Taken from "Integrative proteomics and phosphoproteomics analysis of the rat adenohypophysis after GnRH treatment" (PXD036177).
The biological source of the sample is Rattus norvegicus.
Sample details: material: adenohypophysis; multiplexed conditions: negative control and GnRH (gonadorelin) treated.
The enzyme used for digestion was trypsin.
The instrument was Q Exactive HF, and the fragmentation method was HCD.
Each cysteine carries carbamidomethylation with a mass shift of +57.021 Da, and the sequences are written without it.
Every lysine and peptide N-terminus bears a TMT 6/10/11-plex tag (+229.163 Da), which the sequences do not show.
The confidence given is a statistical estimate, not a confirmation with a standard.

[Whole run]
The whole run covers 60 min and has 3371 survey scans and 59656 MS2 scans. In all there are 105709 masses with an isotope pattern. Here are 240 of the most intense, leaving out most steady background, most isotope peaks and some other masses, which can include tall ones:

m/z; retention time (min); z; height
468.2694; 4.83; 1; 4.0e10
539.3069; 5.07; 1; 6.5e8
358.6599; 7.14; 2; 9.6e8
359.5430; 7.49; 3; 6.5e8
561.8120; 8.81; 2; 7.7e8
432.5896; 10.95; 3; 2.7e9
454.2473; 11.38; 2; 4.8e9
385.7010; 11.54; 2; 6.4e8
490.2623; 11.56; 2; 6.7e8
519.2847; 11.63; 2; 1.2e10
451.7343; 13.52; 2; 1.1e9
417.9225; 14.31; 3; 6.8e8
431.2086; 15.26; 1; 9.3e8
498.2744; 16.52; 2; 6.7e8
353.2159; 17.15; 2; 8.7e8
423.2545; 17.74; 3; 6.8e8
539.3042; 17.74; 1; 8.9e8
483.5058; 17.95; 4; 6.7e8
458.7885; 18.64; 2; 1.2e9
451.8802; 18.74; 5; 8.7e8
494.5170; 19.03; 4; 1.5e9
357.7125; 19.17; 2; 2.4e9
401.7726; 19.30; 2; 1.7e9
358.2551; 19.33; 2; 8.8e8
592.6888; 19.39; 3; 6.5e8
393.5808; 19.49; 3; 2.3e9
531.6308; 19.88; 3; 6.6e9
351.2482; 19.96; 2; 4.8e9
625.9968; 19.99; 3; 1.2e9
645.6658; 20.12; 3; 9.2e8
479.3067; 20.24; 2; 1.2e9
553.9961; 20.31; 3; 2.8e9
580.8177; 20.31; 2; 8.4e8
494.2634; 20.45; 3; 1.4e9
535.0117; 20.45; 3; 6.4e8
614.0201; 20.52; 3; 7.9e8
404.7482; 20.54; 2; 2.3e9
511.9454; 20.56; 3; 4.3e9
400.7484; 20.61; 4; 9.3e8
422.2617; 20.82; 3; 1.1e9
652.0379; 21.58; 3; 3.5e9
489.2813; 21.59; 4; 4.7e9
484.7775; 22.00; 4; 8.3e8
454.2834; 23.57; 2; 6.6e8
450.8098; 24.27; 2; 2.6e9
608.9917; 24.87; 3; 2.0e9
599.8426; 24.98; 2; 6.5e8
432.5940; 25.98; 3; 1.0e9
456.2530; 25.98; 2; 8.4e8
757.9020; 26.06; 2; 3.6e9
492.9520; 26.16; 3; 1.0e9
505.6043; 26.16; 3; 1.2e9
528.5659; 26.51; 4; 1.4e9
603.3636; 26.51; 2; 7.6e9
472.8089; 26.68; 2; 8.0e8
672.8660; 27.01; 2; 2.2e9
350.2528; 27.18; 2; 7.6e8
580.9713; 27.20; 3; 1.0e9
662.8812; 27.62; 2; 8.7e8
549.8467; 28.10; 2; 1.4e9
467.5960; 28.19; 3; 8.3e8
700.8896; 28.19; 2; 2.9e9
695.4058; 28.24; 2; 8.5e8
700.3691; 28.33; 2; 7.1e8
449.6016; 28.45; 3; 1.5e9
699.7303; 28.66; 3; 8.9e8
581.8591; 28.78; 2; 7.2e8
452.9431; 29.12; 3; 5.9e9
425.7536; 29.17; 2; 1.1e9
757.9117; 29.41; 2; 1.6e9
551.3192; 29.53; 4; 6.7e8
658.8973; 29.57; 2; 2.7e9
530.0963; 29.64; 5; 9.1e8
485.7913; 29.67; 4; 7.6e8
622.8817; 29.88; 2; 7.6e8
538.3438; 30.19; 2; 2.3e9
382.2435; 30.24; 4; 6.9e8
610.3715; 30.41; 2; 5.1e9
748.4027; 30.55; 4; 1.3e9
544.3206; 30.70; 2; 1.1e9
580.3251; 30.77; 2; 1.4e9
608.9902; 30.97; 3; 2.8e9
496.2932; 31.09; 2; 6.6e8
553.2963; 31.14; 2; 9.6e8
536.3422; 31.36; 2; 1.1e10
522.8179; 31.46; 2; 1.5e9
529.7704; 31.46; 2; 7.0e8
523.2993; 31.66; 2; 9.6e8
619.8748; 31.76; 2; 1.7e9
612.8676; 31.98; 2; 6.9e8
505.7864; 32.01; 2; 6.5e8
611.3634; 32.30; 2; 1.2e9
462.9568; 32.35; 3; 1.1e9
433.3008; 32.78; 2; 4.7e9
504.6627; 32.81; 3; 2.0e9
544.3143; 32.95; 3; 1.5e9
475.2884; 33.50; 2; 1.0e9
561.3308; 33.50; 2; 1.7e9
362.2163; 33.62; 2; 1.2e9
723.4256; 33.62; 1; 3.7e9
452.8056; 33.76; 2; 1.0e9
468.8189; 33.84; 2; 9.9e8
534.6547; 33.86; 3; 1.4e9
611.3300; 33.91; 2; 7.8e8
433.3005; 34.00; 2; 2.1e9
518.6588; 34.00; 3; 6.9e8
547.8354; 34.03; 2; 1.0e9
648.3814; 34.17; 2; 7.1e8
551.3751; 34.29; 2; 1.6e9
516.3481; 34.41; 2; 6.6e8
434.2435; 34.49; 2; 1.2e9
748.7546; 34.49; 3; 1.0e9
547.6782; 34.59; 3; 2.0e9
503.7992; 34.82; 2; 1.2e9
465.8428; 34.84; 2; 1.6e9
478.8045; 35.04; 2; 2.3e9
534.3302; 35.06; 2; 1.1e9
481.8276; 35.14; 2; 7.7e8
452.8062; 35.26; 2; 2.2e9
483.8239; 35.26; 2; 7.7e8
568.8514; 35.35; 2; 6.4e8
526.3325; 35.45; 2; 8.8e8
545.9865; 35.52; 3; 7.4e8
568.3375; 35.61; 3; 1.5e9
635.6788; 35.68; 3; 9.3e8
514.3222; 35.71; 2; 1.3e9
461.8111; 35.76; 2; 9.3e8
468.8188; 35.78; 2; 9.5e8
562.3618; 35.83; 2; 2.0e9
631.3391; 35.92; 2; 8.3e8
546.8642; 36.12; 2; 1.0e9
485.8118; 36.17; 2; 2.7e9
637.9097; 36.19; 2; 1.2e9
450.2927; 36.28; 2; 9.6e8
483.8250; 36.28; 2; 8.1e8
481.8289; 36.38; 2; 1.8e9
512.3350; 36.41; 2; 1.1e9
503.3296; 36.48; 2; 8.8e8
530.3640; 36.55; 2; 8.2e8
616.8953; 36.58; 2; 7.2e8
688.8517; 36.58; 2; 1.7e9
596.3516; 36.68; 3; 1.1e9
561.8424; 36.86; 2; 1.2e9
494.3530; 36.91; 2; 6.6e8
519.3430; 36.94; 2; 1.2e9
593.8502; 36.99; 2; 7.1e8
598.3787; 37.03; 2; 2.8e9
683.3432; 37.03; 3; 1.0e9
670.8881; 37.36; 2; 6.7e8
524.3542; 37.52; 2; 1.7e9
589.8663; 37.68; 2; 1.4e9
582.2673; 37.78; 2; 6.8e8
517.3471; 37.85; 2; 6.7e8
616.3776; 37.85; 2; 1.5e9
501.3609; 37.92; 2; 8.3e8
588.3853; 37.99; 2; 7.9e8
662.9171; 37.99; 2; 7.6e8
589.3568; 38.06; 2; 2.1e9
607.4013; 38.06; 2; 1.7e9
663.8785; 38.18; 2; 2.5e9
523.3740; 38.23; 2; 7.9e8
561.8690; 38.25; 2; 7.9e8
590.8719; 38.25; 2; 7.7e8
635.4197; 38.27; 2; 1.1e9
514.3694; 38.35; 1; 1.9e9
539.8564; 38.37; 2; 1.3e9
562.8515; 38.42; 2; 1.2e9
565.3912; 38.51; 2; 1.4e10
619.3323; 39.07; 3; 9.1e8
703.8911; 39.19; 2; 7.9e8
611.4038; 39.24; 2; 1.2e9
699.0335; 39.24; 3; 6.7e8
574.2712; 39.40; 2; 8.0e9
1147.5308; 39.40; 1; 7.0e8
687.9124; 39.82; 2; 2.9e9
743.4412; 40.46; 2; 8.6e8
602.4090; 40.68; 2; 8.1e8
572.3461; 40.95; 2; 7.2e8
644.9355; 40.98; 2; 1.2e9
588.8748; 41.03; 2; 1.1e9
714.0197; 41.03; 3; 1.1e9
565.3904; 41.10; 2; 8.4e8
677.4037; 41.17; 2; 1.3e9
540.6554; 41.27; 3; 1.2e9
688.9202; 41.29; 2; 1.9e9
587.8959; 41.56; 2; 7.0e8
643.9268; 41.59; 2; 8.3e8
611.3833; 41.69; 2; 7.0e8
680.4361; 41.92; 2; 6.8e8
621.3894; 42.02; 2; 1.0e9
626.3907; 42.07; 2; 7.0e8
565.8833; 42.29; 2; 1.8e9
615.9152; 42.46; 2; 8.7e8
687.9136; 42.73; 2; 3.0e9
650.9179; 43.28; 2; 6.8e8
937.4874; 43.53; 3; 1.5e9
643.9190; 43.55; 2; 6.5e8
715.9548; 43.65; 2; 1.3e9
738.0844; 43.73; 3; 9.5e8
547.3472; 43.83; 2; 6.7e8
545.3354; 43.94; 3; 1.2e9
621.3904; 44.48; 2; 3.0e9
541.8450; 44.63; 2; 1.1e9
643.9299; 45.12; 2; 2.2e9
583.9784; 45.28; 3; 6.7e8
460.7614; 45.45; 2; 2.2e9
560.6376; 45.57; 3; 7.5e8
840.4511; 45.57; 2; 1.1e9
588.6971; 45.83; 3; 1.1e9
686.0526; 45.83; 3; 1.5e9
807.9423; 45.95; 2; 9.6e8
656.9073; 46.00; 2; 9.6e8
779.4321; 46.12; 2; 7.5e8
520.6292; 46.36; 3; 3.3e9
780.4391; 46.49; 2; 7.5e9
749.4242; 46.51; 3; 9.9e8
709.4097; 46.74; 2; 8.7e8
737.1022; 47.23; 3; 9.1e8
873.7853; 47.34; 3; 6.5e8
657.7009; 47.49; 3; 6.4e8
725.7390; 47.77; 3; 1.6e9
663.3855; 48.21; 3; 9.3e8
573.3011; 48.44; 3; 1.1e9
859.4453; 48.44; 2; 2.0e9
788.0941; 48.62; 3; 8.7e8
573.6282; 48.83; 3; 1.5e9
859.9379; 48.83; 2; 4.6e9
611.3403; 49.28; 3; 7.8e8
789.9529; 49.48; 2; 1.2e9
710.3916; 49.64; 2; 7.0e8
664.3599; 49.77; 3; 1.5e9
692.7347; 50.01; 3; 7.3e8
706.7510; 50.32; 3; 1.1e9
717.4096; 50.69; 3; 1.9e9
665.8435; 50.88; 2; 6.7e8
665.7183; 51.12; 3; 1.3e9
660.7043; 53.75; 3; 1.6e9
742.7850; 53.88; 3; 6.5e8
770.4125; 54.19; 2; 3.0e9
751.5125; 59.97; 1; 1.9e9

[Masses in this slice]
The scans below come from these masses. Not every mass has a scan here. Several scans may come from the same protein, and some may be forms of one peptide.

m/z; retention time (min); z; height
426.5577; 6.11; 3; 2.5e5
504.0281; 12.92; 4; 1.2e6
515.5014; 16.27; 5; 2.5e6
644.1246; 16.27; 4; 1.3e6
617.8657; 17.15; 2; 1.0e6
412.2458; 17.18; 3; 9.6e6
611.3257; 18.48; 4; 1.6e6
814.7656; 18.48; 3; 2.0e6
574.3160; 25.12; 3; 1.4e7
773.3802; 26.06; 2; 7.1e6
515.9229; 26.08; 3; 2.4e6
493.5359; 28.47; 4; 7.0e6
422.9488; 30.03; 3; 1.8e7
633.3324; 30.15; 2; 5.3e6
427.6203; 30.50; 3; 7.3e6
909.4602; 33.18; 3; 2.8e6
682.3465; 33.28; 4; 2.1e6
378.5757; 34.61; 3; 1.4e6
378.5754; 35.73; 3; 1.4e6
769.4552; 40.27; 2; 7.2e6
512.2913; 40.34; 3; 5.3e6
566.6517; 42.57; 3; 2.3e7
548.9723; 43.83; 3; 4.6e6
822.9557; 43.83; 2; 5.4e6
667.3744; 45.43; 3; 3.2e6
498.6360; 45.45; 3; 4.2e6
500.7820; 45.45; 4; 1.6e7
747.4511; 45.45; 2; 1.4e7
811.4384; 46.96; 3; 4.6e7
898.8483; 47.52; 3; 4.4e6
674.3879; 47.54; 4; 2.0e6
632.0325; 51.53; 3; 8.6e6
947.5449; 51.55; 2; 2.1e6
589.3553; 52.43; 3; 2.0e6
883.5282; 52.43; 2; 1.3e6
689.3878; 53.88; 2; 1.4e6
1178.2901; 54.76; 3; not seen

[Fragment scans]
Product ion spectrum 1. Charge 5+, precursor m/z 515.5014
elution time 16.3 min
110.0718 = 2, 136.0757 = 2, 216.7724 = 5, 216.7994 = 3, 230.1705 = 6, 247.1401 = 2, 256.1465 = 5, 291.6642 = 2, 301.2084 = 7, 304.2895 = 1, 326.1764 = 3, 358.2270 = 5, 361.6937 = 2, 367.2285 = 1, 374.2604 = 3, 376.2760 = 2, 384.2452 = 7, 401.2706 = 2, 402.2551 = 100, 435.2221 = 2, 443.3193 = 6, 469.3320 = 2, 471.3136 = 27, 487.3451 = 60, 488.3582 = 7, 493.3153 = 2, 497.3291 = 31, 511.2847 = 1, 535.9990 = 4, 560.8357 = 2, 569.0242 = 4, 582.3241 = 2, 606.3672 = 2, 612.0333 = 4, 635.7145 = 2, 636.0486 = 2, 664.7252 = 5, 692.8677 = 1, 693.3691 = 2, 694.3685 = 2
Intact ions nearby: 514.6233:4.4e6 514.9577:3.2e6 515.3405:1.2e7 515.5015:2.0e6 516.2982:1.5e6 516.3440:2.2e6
Marked peaks: 376.28: y1, 560.84: y5^2+, 493.32: y6^3+, 536.00: y7^3+, 569.02: y8^3+, 612.03: y9^3+, 635.71: y10^3+, 664.73: y11^3+, 367.23: b1, 511.28: b3, 256.15: b3^2+, 582.32: b4, 291.66: b4^2+, 435.22: b7^2+, 247.14: b3-18^2+, 326.18: b5-18^2+, 361.69: b6-18^2+, 110.07: immonium H, 230.17: cleaved tag, 636.05: y10^3+ M+1
Best candidate: HSGASAEVQKEEEKK
Match probability: 0.90
Could also be: none found

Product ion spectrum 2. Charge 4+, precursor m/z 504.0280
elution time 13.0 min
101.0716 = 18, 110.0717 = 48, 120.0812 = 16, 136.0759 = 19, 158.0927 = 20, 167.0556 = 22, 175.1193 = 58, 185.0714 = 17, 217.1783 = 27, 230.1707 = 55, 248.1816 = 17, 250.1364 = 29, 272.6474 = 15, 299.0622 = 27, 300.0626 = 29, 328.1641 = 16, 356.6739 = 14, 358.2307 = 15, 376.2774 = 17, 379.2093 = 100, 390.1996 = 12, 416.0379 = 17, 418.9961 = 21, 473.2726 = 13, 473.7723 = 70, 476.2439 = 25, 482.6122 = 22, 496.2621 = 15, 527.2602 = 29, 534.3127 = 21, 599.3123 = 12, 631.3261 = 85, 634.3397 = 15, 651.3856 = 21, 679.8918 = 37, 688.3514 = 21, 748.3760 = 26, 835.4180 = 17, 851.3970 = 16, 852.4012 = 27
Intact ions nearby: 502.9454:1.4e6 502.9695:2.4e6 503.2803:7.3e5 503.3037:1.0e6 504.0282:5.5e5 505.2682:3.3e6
Marked peaks: 175.12: y1, 748.38: y6, 651.39: y9^2+, 679.89: y10^2+, 390.20: b1, 527.26: b2, 328.16: b3^2+, 356.67: b4^2+, 158.09: y1-17, 101.07: immonium Q, 110.07: immonium H, 136.08: immonium Y, 230.17: cleaved tag
Best candidate: CHQGPVKPYQQGR
Match probability: 0.99
Could also be: none found

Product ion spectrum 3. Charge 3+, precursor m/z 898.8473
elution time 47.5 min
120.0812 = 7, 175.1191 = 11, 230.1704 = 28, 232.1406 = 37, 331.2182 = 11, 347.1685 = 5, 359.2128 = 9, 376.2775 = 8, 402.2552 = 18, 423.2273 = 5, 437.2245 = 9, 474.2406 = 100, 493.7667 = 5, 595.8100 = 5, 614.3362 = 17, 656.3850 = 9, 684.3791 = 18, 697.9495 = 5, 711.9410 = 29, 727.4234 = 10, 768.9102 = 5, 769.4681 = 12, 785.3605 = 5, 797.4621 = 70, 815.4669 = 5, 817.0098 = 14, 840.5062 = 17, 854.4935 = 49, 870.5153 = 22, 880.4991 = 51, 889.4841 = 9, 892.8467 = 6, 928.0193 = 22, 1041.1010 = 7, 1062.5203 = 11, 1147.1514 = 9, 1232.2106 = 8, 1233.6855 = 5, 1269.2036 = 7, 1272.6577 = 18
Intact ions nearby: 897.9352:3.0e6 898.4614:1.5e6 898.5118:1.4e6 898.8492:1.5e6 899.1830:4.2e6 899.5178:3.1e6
Marked peaks: 175.12: y1, 232.14: y2, 347.17: y3, 1062.52: y10, 1272.66: y12, 815.47: y13^2+, 928.02: y15^2+, 1041.10: y17^2+, 1147.15: y19^2+, 331.22: b1, 402.26: b2, 614.34: b4, 727.42: b5, 840.51: b6, 711.94: b9^2+, 817.01: b11^2+, 1232.21: b19^2+, 892.85: precursor-18^3+, 120.08: immonium F, 230.17: cleaved tag
Best candidate: TAPDLLPQKPLPASAFIEDGR
Match probability: 0.99
Could also be: none found

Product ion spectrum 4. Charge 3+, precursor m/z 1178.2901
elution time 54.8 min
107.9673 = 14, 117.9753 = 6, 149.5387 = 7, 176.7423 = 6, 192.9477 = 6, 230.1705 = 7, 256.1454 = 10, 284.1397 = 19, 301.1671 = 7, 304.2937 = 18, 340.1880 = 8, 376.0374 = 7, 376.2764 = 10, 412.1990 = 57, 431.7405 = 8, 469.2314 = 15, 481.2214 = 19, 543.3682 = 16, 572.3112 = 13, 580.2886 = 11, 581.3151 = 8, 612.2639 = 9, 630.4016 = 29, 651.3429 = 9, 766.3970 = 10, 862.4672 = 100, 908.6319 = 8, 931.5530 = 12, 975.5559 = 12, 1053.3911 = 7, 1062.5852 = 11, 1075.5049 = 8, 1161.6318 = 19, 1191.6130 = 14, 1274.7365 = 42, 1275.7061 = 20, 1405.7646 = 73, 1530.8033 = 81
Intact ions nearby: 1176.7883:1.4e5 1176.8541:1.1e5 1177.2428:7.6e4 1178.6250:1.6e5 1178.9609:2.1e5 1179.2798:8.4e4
Marked peaks: 376.28: y1, 862.47: y5, 431.74: y5^2+, 975.56: y6, 1062.59: y7, 1191.61: y8, 1530.80: y11, 543.37: b3, 630.40: b4, 931.55: b7, 1161.63: b9, 1274.74: b10, 1405.76: b11, 256.15: internal-PW-28, 284.14: internal-PW, 340.19: internal-PLE, 412.20: internal-PWQ, 469.23: internal-PLEE, 230.17: cleaved tag
Best candidate: TVISPGFTEIMPWQSVPLEESLPTCQK
Match probability: 0.90
Could also be: none found

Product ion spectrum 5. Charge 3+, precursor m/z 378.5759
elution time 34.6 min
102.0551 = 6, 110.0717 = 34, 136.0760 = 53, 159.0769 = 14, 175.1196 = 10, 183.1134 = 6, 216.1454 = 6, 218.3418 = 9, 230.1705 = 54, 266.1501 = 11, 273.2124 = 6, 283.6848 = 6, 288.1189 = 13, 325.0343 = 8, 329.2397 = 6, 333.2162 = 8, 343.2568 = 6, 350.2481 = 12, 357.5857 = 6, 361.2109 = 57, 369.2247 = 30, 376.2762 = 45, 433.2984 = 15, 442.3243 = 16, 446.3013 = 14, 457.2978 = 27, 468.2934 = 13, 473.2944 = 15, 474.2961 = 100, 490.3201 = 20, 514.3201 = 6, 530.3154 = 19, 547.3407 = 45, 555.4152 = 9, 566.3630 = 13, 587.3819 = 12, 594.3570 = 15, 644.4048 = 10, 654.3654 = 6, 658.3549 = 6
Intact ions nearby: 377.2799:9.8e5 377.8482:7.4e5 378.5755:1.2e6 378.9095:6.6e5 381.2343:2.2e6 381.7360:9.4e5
Marked peaks: 376.28: y1, 433.30: y2, 587.38: y4, 343.26: b1, 490.32: b2, 547.34: b3, 644.40: b4, 473.29: y3-17, 230.17: cleaved tag
Best candidate: LFGPGGK
Match probability: 0.99
Could also be: none found

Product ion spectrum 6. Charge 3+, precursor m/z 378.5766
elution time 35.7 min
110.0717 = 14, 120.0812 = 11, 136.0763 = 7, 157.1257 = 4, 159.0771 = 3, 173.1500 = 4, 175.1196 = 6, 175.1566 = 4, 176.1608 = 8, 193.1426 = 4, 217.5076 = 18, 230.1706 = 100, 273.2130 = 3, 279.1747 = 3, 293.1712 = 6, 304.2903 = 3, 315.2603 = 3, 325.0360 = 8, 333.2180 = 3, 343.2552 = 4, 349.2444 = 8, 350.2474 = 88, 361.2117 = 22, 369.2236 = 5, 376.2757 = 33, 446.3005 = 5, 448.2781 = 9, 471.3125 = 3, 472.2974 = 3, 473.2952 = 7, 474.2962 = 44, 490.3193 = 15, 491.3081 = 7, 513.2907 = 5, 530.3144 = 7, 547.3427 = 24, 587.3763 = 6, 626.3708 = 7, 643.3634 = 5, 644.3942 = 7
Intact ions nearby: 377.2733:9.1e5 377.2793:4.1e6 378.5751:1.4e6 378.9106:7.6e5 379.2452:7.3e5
The same precursor as scan 5. The peaks in common include that scan's b1, b2, b3, b4, y1 and y4.
Marked peaks: 376.28: y1, 587.38: y4, 343.26: b1, 490.32: b2, 547.34: b3, 644.39: b4, 473.30: y3-17, 315.26: a1, 120.08: immonium F, 230.17: cleaved tag
Best candidate: LFGPGGK
Match probability: 0.95
Could also be: none found

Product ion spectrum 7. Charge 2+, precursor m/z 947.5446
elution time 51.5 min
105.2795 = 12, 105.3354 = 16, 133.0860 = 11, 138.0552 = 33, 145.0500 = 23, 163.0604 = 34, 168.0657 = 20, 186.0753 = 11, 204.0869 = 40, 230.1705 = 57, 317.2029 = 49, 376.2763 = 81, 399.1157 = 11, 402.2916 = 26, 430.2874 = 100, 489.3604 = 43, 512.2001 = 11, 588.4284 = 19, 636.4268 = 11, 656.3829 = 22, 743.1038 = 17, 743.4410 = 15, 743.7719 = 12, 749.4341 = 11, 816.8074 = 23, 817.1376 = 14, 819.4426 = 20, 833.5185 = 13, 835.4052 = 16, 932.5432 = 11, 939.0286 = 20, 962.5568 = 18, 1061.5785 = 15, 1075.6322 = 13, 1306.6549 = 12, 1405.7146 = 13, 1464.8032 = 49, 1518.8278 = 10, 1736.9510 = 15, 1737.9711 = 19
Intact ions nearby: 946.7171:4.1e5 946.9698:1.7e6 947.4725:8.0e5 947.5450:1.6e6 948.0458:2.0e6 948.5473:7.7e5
Marked peaks: 376.28: y1, 489.36: y2, 588.43: y3, 833.52: y5, 962.56: y6, 1075.63: y7, 1464.80: y10, 317.20: b1, 430.29: b2, 656.38: b4, 819.44: b5, 932.54: b6, 1061.58: b7, 1306.65: b9, 1405.71: b10, 1518.83: b11, 402.29: a2, 939.03: precursor-17^2+, 230.17: cleaved tag
Best candidate: SLPEYLENMVIK
Match probability: 0.99
Could also be: none found

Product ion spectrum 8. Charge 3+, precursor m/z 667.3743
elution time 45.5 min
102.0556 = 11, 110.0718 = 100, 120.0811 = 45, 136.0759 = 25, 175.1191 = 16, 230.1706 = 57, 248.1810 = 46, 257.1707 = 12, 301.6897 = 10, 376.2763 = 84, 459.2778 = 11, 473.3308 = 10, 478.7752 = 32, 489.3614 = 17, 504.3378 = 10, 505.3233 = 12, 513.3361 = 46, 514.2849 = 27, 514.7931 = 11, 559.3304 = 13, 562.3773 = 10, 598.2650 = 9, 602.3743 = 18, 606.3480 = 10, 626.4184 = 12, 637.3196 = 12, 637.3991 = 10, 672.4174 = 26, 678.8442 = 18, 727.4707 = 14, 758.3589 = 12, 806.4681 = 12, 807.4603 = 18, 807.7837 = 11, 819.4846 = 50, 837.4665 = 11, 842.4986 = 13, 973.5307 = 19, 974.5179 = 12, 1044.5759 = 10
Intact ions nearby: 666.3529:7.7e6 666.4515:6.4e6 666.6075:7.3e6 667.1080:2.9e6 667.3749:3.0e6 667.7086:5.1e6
Marked peaks: 376.28: y1, 513.34: y2, 257.17: y2^2+, 626.42: y3, 727.47: y4, 842.50: y5, 973.53: y6, 1044.58: y7, 559.33: b3, 672.42: b4, 819.48: b5, 478.78: b6^2+, 514.28: b7^2+, 637.32: b9^2+, 678.84: b10-18^2+, 110.07: immonium H, 120.08: immonium F, 230.17: cleaved tag
Best candidate: DITLFHAMDTLHK
Match probability: 0.99
Could also be: none found

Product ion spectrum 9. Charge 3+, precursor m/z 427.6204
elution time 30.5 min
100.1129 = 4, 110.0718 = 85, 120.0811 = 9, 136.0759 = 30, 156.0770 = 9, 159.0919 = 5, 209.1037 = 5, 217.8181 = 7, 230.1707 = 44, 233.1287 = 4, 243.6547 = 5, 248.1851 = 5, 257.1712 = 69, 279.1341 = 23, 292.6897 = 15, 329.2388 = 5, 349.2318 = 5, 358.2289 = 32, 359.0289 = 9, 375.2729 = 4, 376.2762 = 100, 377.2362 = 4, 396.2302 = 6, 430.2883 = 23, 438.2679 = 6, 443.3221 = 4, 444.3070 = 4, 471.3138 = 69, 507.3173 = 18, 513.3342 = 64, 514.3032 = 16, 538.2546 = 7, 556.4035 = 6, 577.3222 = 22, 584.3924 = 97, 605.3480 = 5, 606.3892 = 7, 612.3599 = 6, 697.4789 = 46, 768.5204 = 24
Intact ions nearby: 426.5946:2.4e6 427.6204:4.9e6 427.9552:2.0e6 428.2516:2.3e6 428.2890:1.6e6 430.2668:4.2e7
Marked peaks: 376.28: y1, 513.33: y2, 257.17: y2^2+, 292.69: y3^2+, 349.23: y4^2+, 358.23: b1, 471.31: b2, 584.39: b3, 697.48: b4, 768.52: b5, 443.32: a2, 556.40: a3, 209.10: internal-AH, 110.07: immonium H, 230.17: cleaved tag
Best candidate: QLLLAHK
Match probability: 0.99
Could also be: none found

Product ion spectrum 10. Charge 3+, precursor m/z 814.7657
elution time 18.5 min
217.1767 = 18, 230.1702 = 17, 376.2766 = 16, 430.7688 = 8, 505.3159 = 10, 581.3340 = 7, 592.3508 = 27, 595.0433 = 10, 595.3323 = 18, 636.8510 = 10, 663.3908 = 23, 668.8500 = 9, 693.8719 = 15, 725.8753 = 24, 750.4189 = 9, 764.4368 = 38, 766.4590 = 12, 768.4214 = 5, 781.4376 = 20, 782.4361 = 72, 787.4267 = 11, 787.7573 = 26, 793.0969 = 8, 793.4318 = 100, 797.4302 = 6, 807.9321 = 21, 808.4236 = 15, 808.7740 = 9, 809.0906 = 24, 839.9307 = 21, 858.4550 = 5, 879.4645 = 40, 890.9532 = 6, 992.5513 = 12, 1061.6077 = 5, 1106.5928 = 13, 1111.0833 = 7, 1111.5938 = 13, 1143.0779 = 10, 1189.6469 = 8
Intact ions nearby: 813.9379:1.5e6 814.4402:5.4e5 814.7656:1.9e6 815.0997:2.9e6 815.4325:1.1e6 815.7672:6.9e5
Marked peaks: 376.28: y1, 505.32: y2, 592.35: y3, 663.39: y4, 764.44: y5, 879.46: y6, 992.55: y7, 1106.59: y8, 430.77: b4^2+, 1061.61: b6, 1189.65: b7, 595.33: b7^2+, 668.85: b8^2+, 725.88: b9^2+, 839.93: b11^2+, 793.43: precursor-64^3+, 808.77: precursor-18^3+, 809.09: precursor-17^3+, 230.17: cleaved tag
Best candidate: SKGESNQM[Oxidation]NLDTASEK
Match probability: 0.99
Could also be: none found

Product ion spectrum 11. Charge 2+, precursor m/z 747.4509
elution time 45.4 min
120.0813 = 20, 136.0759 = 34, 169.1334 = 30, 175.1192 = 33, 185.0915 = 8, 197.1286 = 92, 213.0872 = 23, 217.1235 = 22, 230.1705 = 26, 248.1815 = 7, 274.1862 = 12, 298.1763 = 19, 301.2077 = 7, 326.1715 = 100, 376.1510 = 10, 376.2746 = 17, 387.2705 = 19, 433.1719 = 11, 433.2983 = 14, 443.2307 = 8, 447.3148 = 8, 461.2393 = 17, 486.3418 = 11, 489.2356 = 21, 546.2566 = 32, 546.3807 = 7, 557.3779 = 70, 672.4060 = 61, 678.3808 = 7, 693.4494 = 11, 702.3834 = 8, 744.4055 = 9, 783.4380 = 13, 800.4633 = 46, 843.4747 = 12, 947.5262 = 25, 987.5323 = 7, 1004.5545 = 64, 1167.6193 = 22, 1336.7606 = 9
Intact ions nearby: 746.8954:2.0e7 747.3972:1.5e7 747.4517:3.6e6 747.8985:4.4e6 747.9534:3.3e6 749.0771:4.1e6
Marked peaks: 376.27: y1, 433.30: y2, 546.38: y3, 693.45: y4, 301.21: b1, 461.24: b2, 702.38: b4, 443.23: b2-18, 783.44: b5-18, 120.08: immonium F, 230.17: cleaved tag
Best candidate: ACQLVFIGK
Match probability: 0.90
Could also be: none found

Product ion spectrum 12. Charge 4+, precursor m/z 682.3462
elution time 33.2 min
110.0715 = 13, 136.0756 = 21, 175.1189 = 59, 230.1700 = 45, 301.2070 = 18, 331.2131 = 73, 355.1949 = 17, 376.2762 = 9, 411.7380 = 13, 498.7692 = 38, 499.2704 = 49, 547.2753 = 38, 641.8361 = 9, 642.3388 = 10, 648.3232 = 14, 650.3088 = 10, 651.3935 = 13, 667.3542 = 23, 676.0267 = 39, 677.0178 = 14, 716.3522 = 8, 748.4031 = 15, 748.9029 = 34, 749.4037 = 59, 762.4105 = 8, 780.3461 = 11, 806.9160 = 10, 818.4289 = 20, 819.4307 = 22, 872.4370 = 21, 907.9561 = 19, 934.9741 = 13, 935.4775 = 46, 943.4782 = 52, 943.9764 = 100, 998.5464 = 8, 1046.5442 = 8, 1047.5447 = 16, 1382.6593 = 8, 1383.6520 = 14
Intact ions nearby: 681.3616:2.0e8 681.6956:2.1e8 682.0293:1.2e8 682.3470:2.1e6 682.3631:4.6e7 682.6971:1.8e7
Marked peaks: 175.12: y1, 716.35: y6, 136.08: immonium Y, 230.17: cleaved tag
Best candidate: SM[Oxidation]EQVCGGDKPYIAPSDLER
Match probability: 0.60
Could also be: VDLQHFCGYVTMLNASSQLASR (prob. 0.15)
More than one peptide fits the precursor and some of the fragments.
Probably mixed in: AMDTLGVEYGDKER (3+, m/z 681.36): 547.28: b3, 648.32: b4, 818.43: b6, 1046.54: b8

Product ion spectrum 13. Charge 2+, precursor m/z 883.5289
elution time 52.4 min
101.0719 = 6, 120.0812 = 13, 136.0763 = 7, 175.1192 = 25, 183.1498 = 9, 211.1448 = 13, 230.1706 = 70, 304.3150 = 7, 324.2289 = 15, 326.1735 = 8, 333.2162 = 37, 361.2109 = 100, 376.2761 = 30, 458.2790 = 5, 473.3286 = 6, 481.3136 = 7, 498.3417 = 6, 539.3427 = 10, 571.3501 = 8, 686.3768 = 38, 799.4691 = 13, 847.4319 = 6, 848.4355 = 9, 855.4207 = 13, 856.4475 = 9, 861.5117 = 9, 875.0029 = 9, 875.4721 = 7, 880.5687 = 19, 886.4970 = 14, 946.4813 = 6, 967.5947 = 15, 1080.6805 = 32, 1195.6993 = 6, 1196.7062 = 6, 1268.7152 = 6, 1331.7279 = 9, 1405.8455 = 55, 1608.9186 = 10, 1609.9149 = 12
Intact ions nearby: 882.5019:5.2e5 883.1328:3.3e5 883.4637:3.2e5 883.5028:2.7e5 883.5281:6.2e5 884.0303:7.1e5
Marked peaks: 175.12: y1, 498.34: y4, 880.57: y8, 967.59: y9, 1080.68: y10, 1195.70: y11, 1405.85: y13, 361.21: b1, 571.35: b3, 686.38: b4, 799.47: b5, 886.50: b6, 1268.72: b10, 481.31: y4-17, 333.22: a1, 183.15: internal-PL-28, 211.14: internal-PL, 324.23: internal-PII, 326.17: internal-PLD, 230.17: cleaved tag, 1196.71: y11 M+1
Best candidate: MPLDLSPLATPIIR
Match probability: 0.99
Could also be: none found

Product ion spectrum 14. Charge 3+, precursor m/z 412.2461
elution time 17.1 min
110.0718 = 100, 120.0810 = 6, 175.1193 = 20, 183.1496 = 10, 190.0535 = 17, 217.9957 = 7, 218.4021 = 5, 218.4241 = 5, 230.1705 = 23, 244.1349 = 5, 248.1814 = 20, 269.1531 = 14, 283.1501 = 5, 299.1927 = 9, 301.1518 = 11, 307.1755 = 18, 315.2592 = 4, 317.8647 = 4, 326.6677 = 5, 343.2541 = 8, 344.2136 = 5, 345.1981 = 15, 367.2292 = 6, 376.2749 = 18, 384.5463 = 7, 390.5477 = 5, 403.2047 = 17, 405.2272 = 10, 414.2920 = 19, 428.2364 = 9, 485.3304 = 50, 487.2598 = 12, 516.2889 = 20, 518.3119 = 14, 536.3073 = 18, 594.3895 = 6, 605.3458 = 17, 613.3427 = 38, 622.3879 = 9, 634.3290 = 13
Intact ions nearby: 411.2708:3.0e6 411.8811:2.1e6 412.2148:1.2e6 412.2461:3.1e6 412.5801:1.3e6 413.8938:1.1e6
Marked peaks: 175.12: y1, 403.20: y3, 516.29: y4, 613.34: y5, 307.18: y5^2+, 343.25: b1, 414.29: b2, 485.33: b3, 622.39: b4, 315.26: a1, 594.39: a4, 110.07: immonium H, 230.17: cleaved tag
Best candidate: LAAHPLNNR
Match probability: 0.99
Could also be: none found

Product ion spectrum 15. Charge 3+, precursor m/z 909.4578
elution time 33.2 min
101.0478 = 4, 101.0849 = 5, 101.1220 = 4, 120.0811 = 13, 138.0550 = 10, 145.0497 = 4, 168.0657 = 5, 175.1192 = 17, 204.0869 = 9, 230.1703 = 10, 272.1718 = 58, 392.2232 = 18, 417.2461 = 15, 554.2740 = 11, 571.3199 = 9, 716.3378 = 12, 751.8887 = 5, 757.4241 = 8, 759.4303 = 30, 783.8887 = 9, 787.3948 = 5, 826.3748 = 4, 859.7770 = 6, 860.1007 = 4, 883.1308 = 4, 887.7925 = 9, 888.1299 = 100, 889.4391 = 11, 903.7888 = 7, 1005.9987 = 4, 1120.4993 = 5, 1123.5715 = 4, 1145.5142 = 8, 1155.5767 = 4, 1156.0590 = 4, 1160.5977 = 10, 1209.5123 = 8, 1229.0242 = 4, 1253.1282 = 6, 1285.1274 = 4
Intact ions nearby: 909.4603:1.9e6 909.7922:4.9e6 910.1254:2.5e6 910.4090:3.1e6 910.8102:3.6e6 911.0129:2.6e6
Marked peaks: 175.12: y1, 417.25: y3, 787.39: y7, 1160.60: y10, 759.43: y11^2+, 1209.51: b9, 783.89: b10^2+, 1006.00: b14^2+, 1145.51: b9-64, 888.13: precursor-64^3+, 903.79: precursor-17^3+, 230.17: cleaved tag
Best candidate: SM[Oxidation]EQVCGGDKPYIAPSDLER
Match probability: 0.90
Could also be: none found

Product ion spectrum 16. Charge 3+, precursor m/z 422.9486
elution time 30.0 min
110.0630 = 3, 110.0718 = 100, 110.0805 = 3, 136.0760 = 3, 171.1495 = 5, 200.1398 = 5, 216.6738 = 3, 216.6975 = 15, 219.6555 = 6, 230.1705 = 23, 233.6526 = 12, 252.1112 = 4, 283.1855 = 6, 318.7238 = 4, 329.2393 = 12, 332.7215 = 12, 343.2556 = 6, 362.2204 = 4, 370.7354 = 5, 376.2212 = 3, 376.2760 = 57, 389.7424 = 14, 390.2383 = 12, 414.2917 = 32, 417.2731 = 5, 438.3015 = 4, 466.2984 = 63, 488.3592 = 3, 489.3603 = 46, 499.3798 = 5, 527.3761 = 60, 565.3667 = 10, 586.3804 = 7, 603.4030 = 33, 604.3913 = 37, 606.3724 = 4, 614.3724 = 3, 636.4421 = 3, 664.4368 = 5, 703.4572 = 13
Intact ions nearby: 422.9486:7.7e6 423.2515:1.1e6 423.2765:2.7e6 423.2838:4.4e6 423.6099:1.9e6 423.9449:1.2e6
Marked peaks: 376.28: y1, 489.36: y2, 603.40: y3, 370.74: y4^2+, 343.26: b1, 414.29: b2, 527.38: b3, 664.44: b4, 332.72: b4^2+, 389.74: b5^2+, 586.38: y3-17, 362.22: y4-17^2+, 499.38: a3, 636.44: a4, 417.27: precursor-17^3+, 252.11: internal-HN, 110.07: immonium H, 230.17: cleaved tag
Best candidate: LALHNIK
Match probability: 0.99
Could also be: none found

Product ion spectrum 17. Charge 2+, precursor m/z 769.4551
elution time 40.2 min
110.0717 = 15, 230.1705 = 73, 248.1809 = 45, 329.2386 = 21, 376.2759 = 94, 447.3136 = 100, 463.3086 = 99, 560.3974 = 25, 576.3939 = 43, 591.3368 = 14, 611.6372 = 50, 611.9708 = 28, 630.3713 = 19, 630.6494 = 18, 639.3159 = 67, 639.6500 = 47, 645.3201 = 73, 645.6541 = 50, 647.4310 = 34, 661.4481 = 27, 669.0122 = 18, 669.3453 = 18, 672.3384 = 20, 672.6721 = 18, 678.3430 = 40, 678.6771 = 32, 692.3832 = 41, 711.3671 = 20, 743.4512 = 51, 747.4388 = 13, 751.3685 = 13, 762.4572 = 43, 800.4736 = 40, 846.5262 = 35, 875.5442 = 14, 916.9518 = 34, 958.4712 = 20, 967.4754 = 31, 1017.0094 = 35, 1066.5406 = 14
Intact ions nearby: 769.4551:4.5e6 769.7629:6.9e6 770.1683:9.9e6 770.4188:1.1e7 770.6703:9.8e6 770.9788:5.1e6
Marked peaks: 376.28: y1, 846.53: y6, 329.24: b1, 692.38: b4, 230.17: cleaved tag
Best candidate: VTFN[Deamidated]SALAQK
Match probability: 0.35
Could also be: none found

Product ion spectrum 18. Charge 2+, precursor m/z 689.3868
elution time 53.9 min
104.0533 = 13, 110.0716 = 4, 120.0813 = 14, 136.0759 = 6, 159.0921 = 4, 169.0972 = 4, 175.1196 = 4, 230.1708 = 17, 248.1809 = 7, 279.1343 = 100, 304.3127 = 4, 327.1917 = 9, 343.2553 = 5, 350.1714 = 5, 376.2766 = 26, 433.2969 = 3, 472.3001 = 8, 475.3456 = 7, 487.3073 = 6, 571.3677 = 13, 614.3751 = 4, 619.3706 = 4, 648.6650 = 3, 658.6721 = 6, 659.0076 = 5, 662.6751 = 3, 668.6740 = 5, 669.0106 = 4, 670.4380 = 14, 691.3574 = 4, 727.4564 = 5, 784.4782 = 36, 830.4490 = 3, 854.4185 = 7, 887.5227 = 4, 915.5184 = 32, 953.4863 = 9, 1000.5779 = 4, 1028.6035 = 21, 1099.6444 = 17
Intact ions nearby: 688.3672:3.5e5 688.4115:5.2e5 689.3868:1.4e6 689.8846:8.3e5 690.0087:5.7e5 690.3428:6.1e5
Marked peaks: 279.13: y2, 350.17: y3, 343.26: b1, 472.30: b2, 571.37: b3, 670.44: b4, 784.48: b5, 915.52: b6, 1028.60: b7, 1099.64: b8, 887.52: a6, 169.10: internal-AP, 104.05: immonium M, 136.08: immonium Y, 230.17: cleaved tag
Best candidate: IEVVNMLAPY
Match probability: 0.99
Could also be: none found

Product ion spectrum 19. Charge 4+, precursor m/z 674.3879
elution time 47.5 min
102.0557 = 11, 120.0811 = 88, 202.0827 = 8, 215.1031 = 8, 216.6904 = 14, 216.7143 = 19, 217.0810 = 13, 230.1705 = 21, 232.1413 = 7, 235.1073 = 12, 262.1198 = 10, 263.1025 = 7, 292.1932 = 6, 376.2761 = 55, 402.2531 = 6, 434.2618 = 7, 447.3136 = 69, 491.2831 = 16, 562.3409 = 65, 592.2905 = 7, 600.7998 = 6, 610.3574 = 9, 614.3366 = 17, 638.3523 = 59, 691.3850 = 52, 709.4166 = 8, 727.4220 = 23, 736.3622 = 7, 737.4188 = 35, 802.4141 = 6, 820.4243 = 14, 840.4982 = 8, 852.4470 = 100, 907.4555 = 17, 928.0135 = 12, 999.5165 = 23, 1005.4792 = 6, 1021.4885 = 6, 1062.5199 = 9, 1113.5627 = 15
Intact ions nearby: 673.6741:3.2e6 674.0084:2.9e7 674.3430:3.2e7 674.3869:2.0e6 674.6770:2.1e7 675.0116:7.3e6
Same neutral mass as scan 3, at another charge and at about the same time. The peaks in common include that scan's b2, b4, b5, b6, y2, y10 and y15^2+.
Marked peaks: 232.14: y2, 736.36: y6, 1062.52: y10, 928.01: y15^2+, 402.25: b2, 614.34: b4, 727.42: b5, 840.50: b6, 709.42: b5-18, 102.06: immonium E, 120.08: immonium F, 230.17: cleaved tag
Best candidate: TAPDLLPQKPLPASAFIEDGR
Match probability: 0.90
Could also be: none found
Probably mixed in: GFGFVDFNSEEDAK (3+, m/z 674.01): 376.28: y1, 434.26: b2, 447.31: y2, 491.28: b3, 562.34: y3, 638.35: b4, 691.39: y4, 737.42: b5, 820.42: y5, 852.45: b6, 907.46: y6, 999.52: b7, 1113.56: b8

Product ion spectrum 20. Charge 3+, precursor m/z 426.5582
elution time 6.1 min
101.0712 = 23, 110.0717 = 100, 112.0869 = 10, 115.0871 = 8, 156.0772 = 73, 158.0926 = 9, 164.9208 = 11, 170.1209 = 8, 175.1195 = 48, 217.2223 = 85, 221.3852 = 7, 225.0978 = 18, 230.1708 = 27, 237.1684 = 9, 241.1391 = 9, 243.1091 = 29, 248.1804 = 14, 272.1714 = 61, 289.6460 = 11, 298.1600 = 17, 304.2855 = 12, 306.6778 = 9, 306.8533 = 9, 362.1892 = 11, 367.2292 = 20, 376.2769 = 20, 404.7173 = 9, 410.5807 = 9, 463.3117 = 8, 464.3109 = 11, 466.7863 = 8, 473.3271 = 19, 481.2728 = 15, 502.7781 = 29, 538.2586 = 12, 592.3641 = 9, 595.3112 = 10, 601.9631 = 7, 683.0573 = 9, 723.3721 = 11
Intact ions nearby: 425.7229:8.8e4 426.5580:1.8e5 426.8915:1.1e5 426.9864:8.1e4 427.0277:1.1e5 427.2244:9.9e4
Marked peaks: 156.08: y1, 243.11: y2, 367.23: b1, 481.27: b2, 241.14: b2^2+, 595.31: b3, 298.16: b3^2+, 723.37: b4, 362.19: b4^2+, 225.10: y2-18, 538.26: y5-17, 289.65: b3-17^2+, 101.07: immonium Q, 110.07: immonium H, 230.17: cleaved tag
Best candidate: HNNQQALSH
Match probability: 0.99
Could also be: none found

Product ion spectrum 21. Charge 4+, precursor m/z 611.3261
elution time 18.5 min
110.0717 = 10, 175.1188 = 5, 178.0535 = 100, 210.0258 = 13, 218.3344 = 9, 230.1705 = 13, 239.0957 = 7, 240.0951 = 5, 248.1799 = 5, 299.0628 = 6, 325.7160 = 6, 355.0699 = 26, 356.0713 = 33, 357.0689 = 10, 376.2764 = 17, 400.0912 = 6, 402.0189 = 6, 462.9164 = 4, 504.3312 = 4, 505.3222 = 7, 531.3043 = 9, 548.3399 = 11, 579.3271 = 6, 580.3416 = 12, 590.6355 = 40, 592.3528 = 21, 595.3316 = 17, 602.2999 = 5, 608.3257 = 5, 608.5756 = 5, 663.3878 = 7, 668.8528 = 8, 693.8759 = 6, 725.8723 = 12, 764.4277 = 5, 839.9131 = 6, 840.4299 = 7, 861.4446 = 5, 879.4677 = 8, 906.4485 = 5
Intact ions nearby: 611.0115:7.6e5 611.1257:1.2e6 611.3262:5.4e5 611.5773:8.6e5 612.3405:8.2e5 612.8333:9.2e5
The same neutral mass as scan 10, at another charge and at about the same time. Recurring here: that scan's b8^2+, b9^2+, y1, y2, y3, y4, y5 and y6.
Marked peaks: 376.28: y1, 505.32: y2, 592.35: y3, 663.39: y4, 764.43: y5, 879.47: y6, 531.30: b6^2+, 595.33: b7^2+, 668.85: b8^2+, 725.87: b9^2+, 861.44: y6-18, 230.17: cleaved tag
Best candidate: SKGESNQM[Oxidation]NLDTASEK
Match probability: 0.99
Could also be: none found

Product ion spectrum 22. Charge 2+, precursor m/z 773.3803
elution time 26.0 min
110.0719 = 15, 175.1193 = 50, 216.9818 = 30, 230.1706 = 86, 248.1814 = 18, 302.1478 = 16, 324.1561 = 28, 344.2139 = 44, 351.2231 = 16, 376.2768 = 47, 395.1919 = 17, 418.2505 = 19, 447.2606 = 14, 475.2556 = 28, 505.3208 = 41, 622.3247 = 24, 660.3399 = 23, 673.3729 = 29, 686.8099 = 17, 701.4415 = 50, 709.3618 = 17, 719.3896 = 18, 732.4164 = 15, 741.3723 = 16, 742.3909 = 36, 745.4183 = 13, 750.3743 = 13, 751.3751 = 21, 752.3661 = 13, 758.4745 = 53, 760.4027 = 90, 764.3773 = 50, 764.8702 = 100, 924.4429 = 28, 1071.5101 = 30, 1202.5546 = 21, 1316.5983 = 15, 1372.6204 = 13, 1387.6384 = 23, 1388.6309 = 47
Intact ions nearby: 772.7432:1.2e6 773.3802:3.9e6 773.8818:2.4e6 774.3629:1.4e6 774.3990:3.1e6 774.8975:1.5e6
Marked peaks: 175.12: y1, 750.37: y8, 924.44: y10, 1071.51: y11, 1202.55: y12, 344.21: b1, 475.26: b2, 622.32: b3, 709.36: b4, 302.15: y3-17, 447.26: a2, 764.38: precursor-18^2+, 764.87: precursor-17^2+, 230.17: cleaved tag
Best candidate: NMFSSSGTSVSGR
Match probability: 0.99
Could also be: none found

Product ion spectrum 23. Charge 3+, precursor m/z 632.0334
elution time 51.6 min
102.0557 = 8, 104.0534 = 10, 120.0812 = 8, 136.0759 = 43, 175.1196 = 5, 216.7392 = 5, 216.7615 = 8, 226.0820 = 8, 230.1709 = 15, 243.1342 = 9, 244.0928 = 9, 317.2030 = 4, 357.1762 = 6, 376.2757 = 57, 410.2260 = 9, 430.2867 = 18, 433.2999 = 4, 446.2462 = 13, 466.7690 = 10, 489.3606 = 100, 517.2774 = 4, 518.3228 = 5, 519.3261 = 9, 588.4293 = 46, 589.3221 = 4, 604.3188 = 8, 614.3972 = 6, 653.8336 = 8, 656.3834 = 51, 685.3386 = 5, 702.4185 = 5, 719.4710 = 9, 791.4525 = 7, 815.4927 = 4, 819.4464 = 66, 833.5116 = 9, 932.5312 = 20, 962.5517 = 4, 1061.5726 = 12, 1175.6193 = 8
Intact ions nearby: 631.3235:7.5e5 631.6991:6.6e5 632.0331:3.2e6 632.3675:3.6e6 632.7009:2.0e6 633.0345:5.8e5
Same neutral mass as scan 7, in a different charge state and at about the same time. Shared peaks include that scan's b5, b6, b7, y1, y2, y3, y5 and y6.
Marked peaks: 376.28: y1, 489.36: y2, 588.43: y3, 719.47: y4, 833.51: y5, 962.55: y6, 317.20: b1, 430.29: b2, 656.38: b4, 819.45: b5, 932.53: b6, 1061.57: b7, 1175.62: b8, 791.45: a5, 226.08: internal-EN-18, 243.13: internal-LE, 244.09: internal-EN, 357.18: internal-LEN, 102.06: immonium E, 104.05: immonium M, 136.08: immonium Y, 230.17: cleaved tag
Best candidate: SLPEYLENMVIK
Match probability: 0.99
Could also be: none found

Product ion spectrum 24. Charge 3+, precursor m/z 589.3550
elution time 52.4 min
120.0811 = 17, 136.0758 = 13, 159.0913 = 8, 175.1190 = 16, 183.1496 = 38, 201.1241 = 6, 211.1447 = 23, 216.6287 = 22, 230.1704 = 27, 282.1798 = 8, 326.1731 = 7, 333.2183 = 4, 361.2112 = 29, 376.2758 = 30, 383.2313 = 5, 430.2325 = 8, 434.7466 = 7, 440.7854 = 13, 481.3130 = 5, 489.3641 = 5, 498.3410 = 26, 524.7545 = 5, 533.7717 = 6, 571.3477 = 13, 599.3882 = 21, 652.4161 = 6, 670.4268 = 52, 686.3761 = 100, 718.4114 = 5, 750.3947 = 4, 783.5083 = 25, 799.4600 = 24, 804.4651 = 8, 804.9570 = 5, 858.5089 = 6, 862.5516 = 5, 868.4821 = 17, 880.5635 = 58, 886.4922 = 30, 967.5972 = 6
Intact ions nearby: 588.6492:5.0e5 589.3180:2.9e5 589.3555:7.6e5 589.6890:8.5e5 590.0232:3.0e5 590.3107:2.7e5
The same neutral mass as scan 13, at another charge and at about the same time. Shared peaks include scan 13's b3, b4, b5, b6, y1, y4, y8 and y9.
Marked peaks: 175.12: y1, 498.34: y4, 599.39: y5, 670.43: y6, 783.51: y7, 880.56: y8, 440.79: y8^2+, 967.60: y9, 361.21: b1, 571.35: b3, 686.38: b4, 799.46: b5, 886.49: b6, 481.31: y4-17, 652.42: y6-18, 862.55: y8-18, 868.48: b6-18, 333.22: a1, 183.15: internal-PL-28, 201.12: internal-LS, 211.14: internal-PL, 282.18: internal-PLA, 326.17: internal-PLD, 383.23: internal-PLAT, 230.17: cleaved tag
Best candidate: MPLDLSPLATPIIR
Match probability: 0.99
Could also be: none found

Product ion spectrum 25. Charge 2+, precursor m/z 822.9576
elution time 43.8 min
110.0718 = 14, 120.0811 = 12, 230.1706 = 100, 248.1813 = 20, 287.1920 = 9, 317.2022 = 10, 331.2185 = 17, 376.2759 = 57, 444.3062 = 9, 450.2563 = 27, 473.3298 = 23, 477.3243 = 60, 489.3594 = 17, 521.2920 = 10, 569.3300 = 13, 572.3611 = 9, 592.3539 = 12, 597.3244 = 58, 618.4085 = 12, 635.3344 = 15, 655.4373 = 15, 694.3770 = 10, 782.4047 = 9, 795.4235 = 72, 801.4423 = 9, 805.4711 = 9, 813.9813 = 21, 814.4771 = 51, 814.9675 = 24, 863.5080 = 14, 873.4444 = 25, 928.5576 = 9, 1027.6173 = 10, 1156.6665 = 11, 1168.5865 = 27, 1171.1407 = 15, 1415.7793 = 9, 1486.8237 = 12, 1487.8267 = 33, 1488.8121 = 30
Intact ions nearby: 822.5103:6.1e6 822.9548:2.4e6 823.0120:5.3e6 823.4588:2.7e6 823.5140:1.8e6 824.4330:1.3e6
Marked peaks: 376.28: y1, 477.32: y2, 592.35: y3, 863.51: y6, 317.20: b1, 521.29: b3, 635.33: b4, 782.40: b5, 1168.59: b9, 120.08: immonium F, 230.17: cleaved tag
Best candidate: SGFNFGTIDTK
Match probability: 0.99
Could also be: none found

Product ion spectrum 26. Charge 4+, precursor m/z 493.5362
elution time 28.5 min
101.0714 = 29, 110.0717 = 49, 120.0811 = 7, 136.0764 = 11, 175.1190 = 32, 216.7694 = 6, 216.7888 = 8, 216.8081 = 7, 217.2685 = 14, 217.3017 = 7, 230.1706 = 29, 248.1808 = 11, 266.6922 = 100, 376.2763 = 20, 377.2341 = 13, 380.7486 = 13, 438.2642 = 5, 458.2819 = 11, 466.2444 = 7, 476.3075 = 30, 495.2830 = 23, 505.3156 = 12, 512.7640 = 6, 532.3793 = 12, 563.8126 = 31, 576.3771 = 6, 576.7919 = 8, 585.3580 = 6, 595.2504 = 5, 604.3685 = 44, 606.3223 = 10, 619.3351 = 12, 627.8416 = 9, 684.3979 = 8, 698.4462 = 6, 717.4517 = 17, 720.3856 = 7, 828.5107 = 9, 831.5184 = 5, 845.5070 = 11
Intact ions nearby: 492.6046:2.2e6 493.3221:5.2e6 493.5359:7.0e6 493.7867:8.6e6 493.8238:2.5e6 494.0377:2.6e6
Marked peaks: 175.12: y1, 532.38: y2, 266.69: y2^2+, 380.75: y4^2+, 438.26: y5^2+, 495.28: y6^2+, 563.81: y7^2+, 627.84: y8^2+, 377.23: b1, 476.31: b2, 604.37: b3, 717.45: b4, 845.51: b5, 606.32: b8^2+, 720.39: b10^2+, 619.34: y8-17^2+, 576.38: a3, 101.07: immonium Q, 110.07: immonium H, 120.08: immonium F, 230.17: cleaved tag
Best candidate: FVQLQHNDIDKR
Match probability: 0.99
Could also be: none found

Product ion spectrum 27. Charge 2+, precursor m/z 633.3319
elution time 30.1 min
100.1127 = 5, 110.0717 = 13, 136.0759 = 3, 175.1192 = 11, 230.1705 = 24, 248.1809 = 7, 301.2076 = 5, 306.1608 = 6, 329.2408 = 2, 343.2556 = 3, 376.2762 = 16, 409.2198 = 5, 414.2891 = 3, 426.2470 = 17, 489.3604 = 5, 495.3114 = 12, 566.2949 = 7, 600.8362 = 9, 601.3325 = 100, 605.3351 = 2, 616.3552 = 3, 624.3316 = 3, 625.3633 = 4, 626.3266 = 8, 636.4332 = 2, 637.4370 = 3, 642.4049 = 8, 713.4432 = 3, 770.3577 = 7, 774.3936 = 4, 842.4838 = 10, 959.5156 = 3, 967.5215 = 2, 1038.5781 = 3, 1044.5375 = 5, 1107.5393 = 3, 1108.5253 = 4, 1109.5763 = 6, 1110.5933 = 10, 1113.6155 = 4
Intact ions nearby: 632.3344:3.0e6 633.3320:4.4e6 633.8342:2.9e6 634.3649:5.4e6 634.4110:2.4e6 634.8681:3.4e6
Marked peaks: 175.12: y1, 301.21: b1, 774.39: b5, 601.33: precursor-64^2+, 624.33: precursor-18^2+, 230.17: cleaved tag
Best candidate: AECLAM[Oxidation]LGR
Match probability: 0.90
Could also be: none found

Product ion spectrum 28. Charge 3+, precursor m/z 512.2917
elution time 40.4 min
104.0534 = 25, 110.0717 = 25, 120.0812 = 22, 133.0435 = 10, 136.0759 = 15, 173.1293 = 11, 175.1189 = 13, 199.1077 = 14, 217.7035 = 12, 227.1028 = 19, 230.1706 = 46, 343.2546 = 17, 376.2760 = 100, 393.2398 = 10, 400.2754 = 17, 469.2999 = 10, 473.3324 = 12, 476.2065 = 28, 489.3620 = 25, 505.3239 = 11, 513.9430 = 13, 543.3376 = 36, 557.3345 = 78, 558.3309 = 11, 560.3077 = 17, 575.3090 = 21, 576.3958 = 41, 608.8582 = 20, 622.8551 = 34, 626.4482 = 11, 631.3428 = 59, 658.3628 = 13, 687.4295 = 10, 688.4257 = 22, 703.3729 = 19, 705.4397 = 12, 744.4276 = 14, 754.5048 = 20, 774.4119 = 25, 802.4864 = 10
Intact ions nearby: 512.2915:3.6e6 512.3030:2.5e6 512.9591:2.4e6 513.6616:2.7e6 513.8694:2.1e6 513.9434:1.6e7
Marked peaks: 376.28: y1, 505.32: y2, 560.31: y7^2+, 658.36: b4, 133.04: immonium C(cam), 230.17: cleaved tag
Best candidate: DAIEVCLEK
Match probability: 0.95
Could also be: none found

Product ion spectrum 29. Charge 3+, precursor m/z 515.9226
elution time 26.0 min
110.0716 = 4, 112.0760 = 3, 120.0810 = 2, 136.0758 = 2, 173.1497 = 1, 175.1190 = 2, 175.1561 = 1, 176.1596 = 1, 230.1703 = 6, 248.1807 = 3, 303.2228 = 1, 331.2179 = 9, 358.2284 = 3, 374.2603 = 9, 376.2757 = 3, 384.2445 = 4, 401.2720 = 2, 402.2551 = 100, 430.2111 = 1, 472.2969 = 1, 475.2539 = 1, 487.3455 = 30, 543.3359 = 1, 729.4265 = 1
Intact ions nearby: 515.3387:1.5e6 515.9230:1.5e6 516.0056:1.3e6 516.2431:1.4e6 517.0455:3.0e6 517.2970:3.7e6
Marked peaks: 175.12: y1, 475.25: b2, 120.08: immonium F, 230.17: cleaved tag
Best candidate: NMFSSSGTSVSGR
Match probability: 0.60
Could also be: none found

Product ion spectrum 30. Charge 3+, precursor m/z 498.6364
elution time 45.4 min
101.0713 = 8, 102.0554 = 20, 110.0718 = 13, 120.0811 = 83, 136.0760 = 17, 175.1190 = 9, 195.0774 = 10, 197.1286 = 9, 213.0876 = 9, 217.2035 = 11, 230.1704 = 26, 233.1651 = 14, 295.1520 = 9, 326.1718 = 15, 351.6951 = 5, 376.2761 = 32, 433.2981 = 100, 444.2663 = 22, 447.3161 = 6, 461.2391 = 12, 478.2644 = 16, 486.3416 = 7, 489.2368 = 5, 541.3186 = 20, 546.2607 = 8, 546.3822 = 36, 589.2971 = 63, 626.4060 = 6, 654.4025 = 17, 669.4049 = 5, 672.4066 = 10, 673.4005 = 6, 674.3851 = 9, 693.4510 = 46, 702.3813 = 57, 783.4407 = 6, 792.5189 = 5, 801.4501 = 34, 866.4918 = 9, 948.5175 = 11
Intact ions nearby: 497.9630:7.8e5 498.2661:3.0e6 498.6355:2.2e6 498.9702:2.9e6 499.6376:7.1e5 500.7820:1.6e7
Same neutral mass as scan 11, at another charge and at about the same time. The peaks in common include scan 11's b2, b4, y1, y2, y3 and y4.
Marked peaks: 376.28: y1, 433.30: y2, 546.38: y3, 693.45: y4, 792.52: y5, 461.24: b2, 589.30: b3, 702.38: b4, 801.45: b5, 948.52: b6, 783.44: b5-18, 674.39: a4, 101.07: immonium Q, 120.08: immonium F, 230.17: cleaved tag
Best candidate: ACQLVFIGK
Match probability: 0.99
Could also be: none found

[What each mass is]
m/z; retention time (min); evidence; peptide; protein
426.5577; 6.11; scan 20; HNNQQALSH; Rnf2
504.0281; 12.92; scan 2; CHQGPVKPYQQGR; Nup153
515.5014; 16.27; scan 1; HSGASAEVQKEEEKK; Dnajc7
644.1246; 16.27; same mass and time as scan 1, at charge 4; HSGASAEVQKEEEKK; Dnajc7
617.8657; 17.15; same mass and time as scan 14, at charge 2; LAAHPLNNR; Dmxl2
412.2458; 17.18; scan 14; LAAHPLNNR; Dmxl2
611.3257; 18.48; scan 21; SKGESNQM[Oxidation]NLDTASEK; Rnf2
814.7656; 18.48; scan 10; SKGESNQM[Oxidation]NLDTASEK; Rnf2
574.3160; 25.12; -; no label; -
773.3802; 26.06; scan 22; NMFSSSGTSVSGR; Nup153
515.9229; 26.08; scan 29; NMFSSSGTSVSGR (uncertain); Nup153, if the peptide is right
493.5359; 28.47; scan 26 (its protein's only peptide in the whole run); FVQLQHNDIDKR; Cpeb3 (rests on one peptide)
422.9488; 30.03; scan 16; LALHNIK; Dmxl2
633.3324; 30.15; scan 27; AECLAM[Oxidation]LGR; Dnajc7
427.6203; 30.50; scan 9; QLLLAHK; Atf2
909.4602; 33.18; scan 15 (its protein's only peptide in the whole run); SM[Oxidation]EQVCGGDKPYIAPSDLER; Atl2 (rests on one peptide)
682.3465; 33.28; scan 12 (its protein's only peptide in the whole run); SM[Oxidation]EQVCGGDKPYIAPSDLER (uncertain); Atl2, if the peptide is right (rests on one peptide)
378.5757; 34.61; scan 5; LFGPGGK; Dnajc7
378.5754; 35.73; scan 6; LFGPGGK; Dnajc7
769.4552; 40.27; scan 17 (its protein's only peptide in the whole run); VTFN[Deamidated]SALAQK (only a guess); Itm2b, if the peptide is right (rests on one peptide)
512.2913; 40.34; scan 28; DAIEVCLEK; Dmxl2
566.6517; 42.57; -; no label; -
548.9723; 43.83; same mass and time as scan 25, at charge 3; SGFNFGTIDTK; Nup153
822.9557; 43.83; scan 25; SGFNFGTIDTK; Nup153
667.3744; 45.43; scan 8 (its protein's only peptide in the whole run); DITLFHAMDTLHK; Mta1 (rests on one peptide)
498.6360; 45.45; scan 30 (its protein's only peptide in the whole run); ACQLVFIGK; Zng1 (rests on one peptide)
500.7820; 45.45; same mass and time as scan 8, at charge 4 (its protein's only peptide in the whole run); DITLFHAMDTLHK; Mta1 (rests on one peptide)
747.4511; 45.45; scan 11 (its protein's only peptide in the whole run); ACQLVFIGK; Zng1 (rests on one peptide)
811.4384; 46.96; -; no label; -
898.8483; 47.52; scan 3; TAPDLLPQKPLPASAFIEDGR; Ptprf
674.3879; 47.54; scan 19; TAPDLLPQKPLPASAFIEDGR; Ptprf
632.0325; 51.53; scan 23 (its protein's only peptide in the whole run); SLPEYLENMVIK; Thoc1 (rests on one peptide)
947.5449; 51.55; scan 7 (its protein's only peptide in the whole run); SLPEYLENMVIK; Thoc1 (rests on one peptide)
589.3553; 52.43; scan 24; MPLDLSPLATPIIR; Atf2
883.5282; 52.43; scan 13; MPLDLSPLATPIIR; Atf2
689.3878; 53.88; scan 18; IEVVNMLAPY; Erlin1
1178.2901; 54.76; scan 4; TVISPGFTEIMPWQSVPLEESLPTCQK; Top3b

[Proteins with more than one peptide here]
- Scans 1, 5, 6 and 27: 3 peptides of DnaJ homolog subfamily C member 7 (Dnajc7, A0A0G2K435). These scans cover residues 79-85, 268-276 and 498-512 of its 579 residues.
- Scans 2, 22 and 25: 3 peptides of Nuclear pore complex protein Nup153 (Nup153, P49791). These scans cover residues 22-34, 1039-1049 and 1446-1458 of its 1468 residues. Scan 29 may belong here too.
- Scans 9, 13 and 24: 2 peptides of Cyclic AMP-dependent transcription factor ATF-2 (Atf2, Q00969). These scans cover residues 89-102 and 392-398 of its 487 residues.
- Scans 10, 20 and 21: 2 peptides of E3 ubiquitin-protein ligase RING2 (Rnf2, Q4KLY4). These scans cover residues 134-142 and 274-289 of its 308 residues.
- Scans 14, 16 and 28: 3 peptides of Dmx-like 2 (Dmxl2, F1M3W5). These scans cover residues 1737-1745, 2369-2377 and 2516-2522 of its 3056 residues.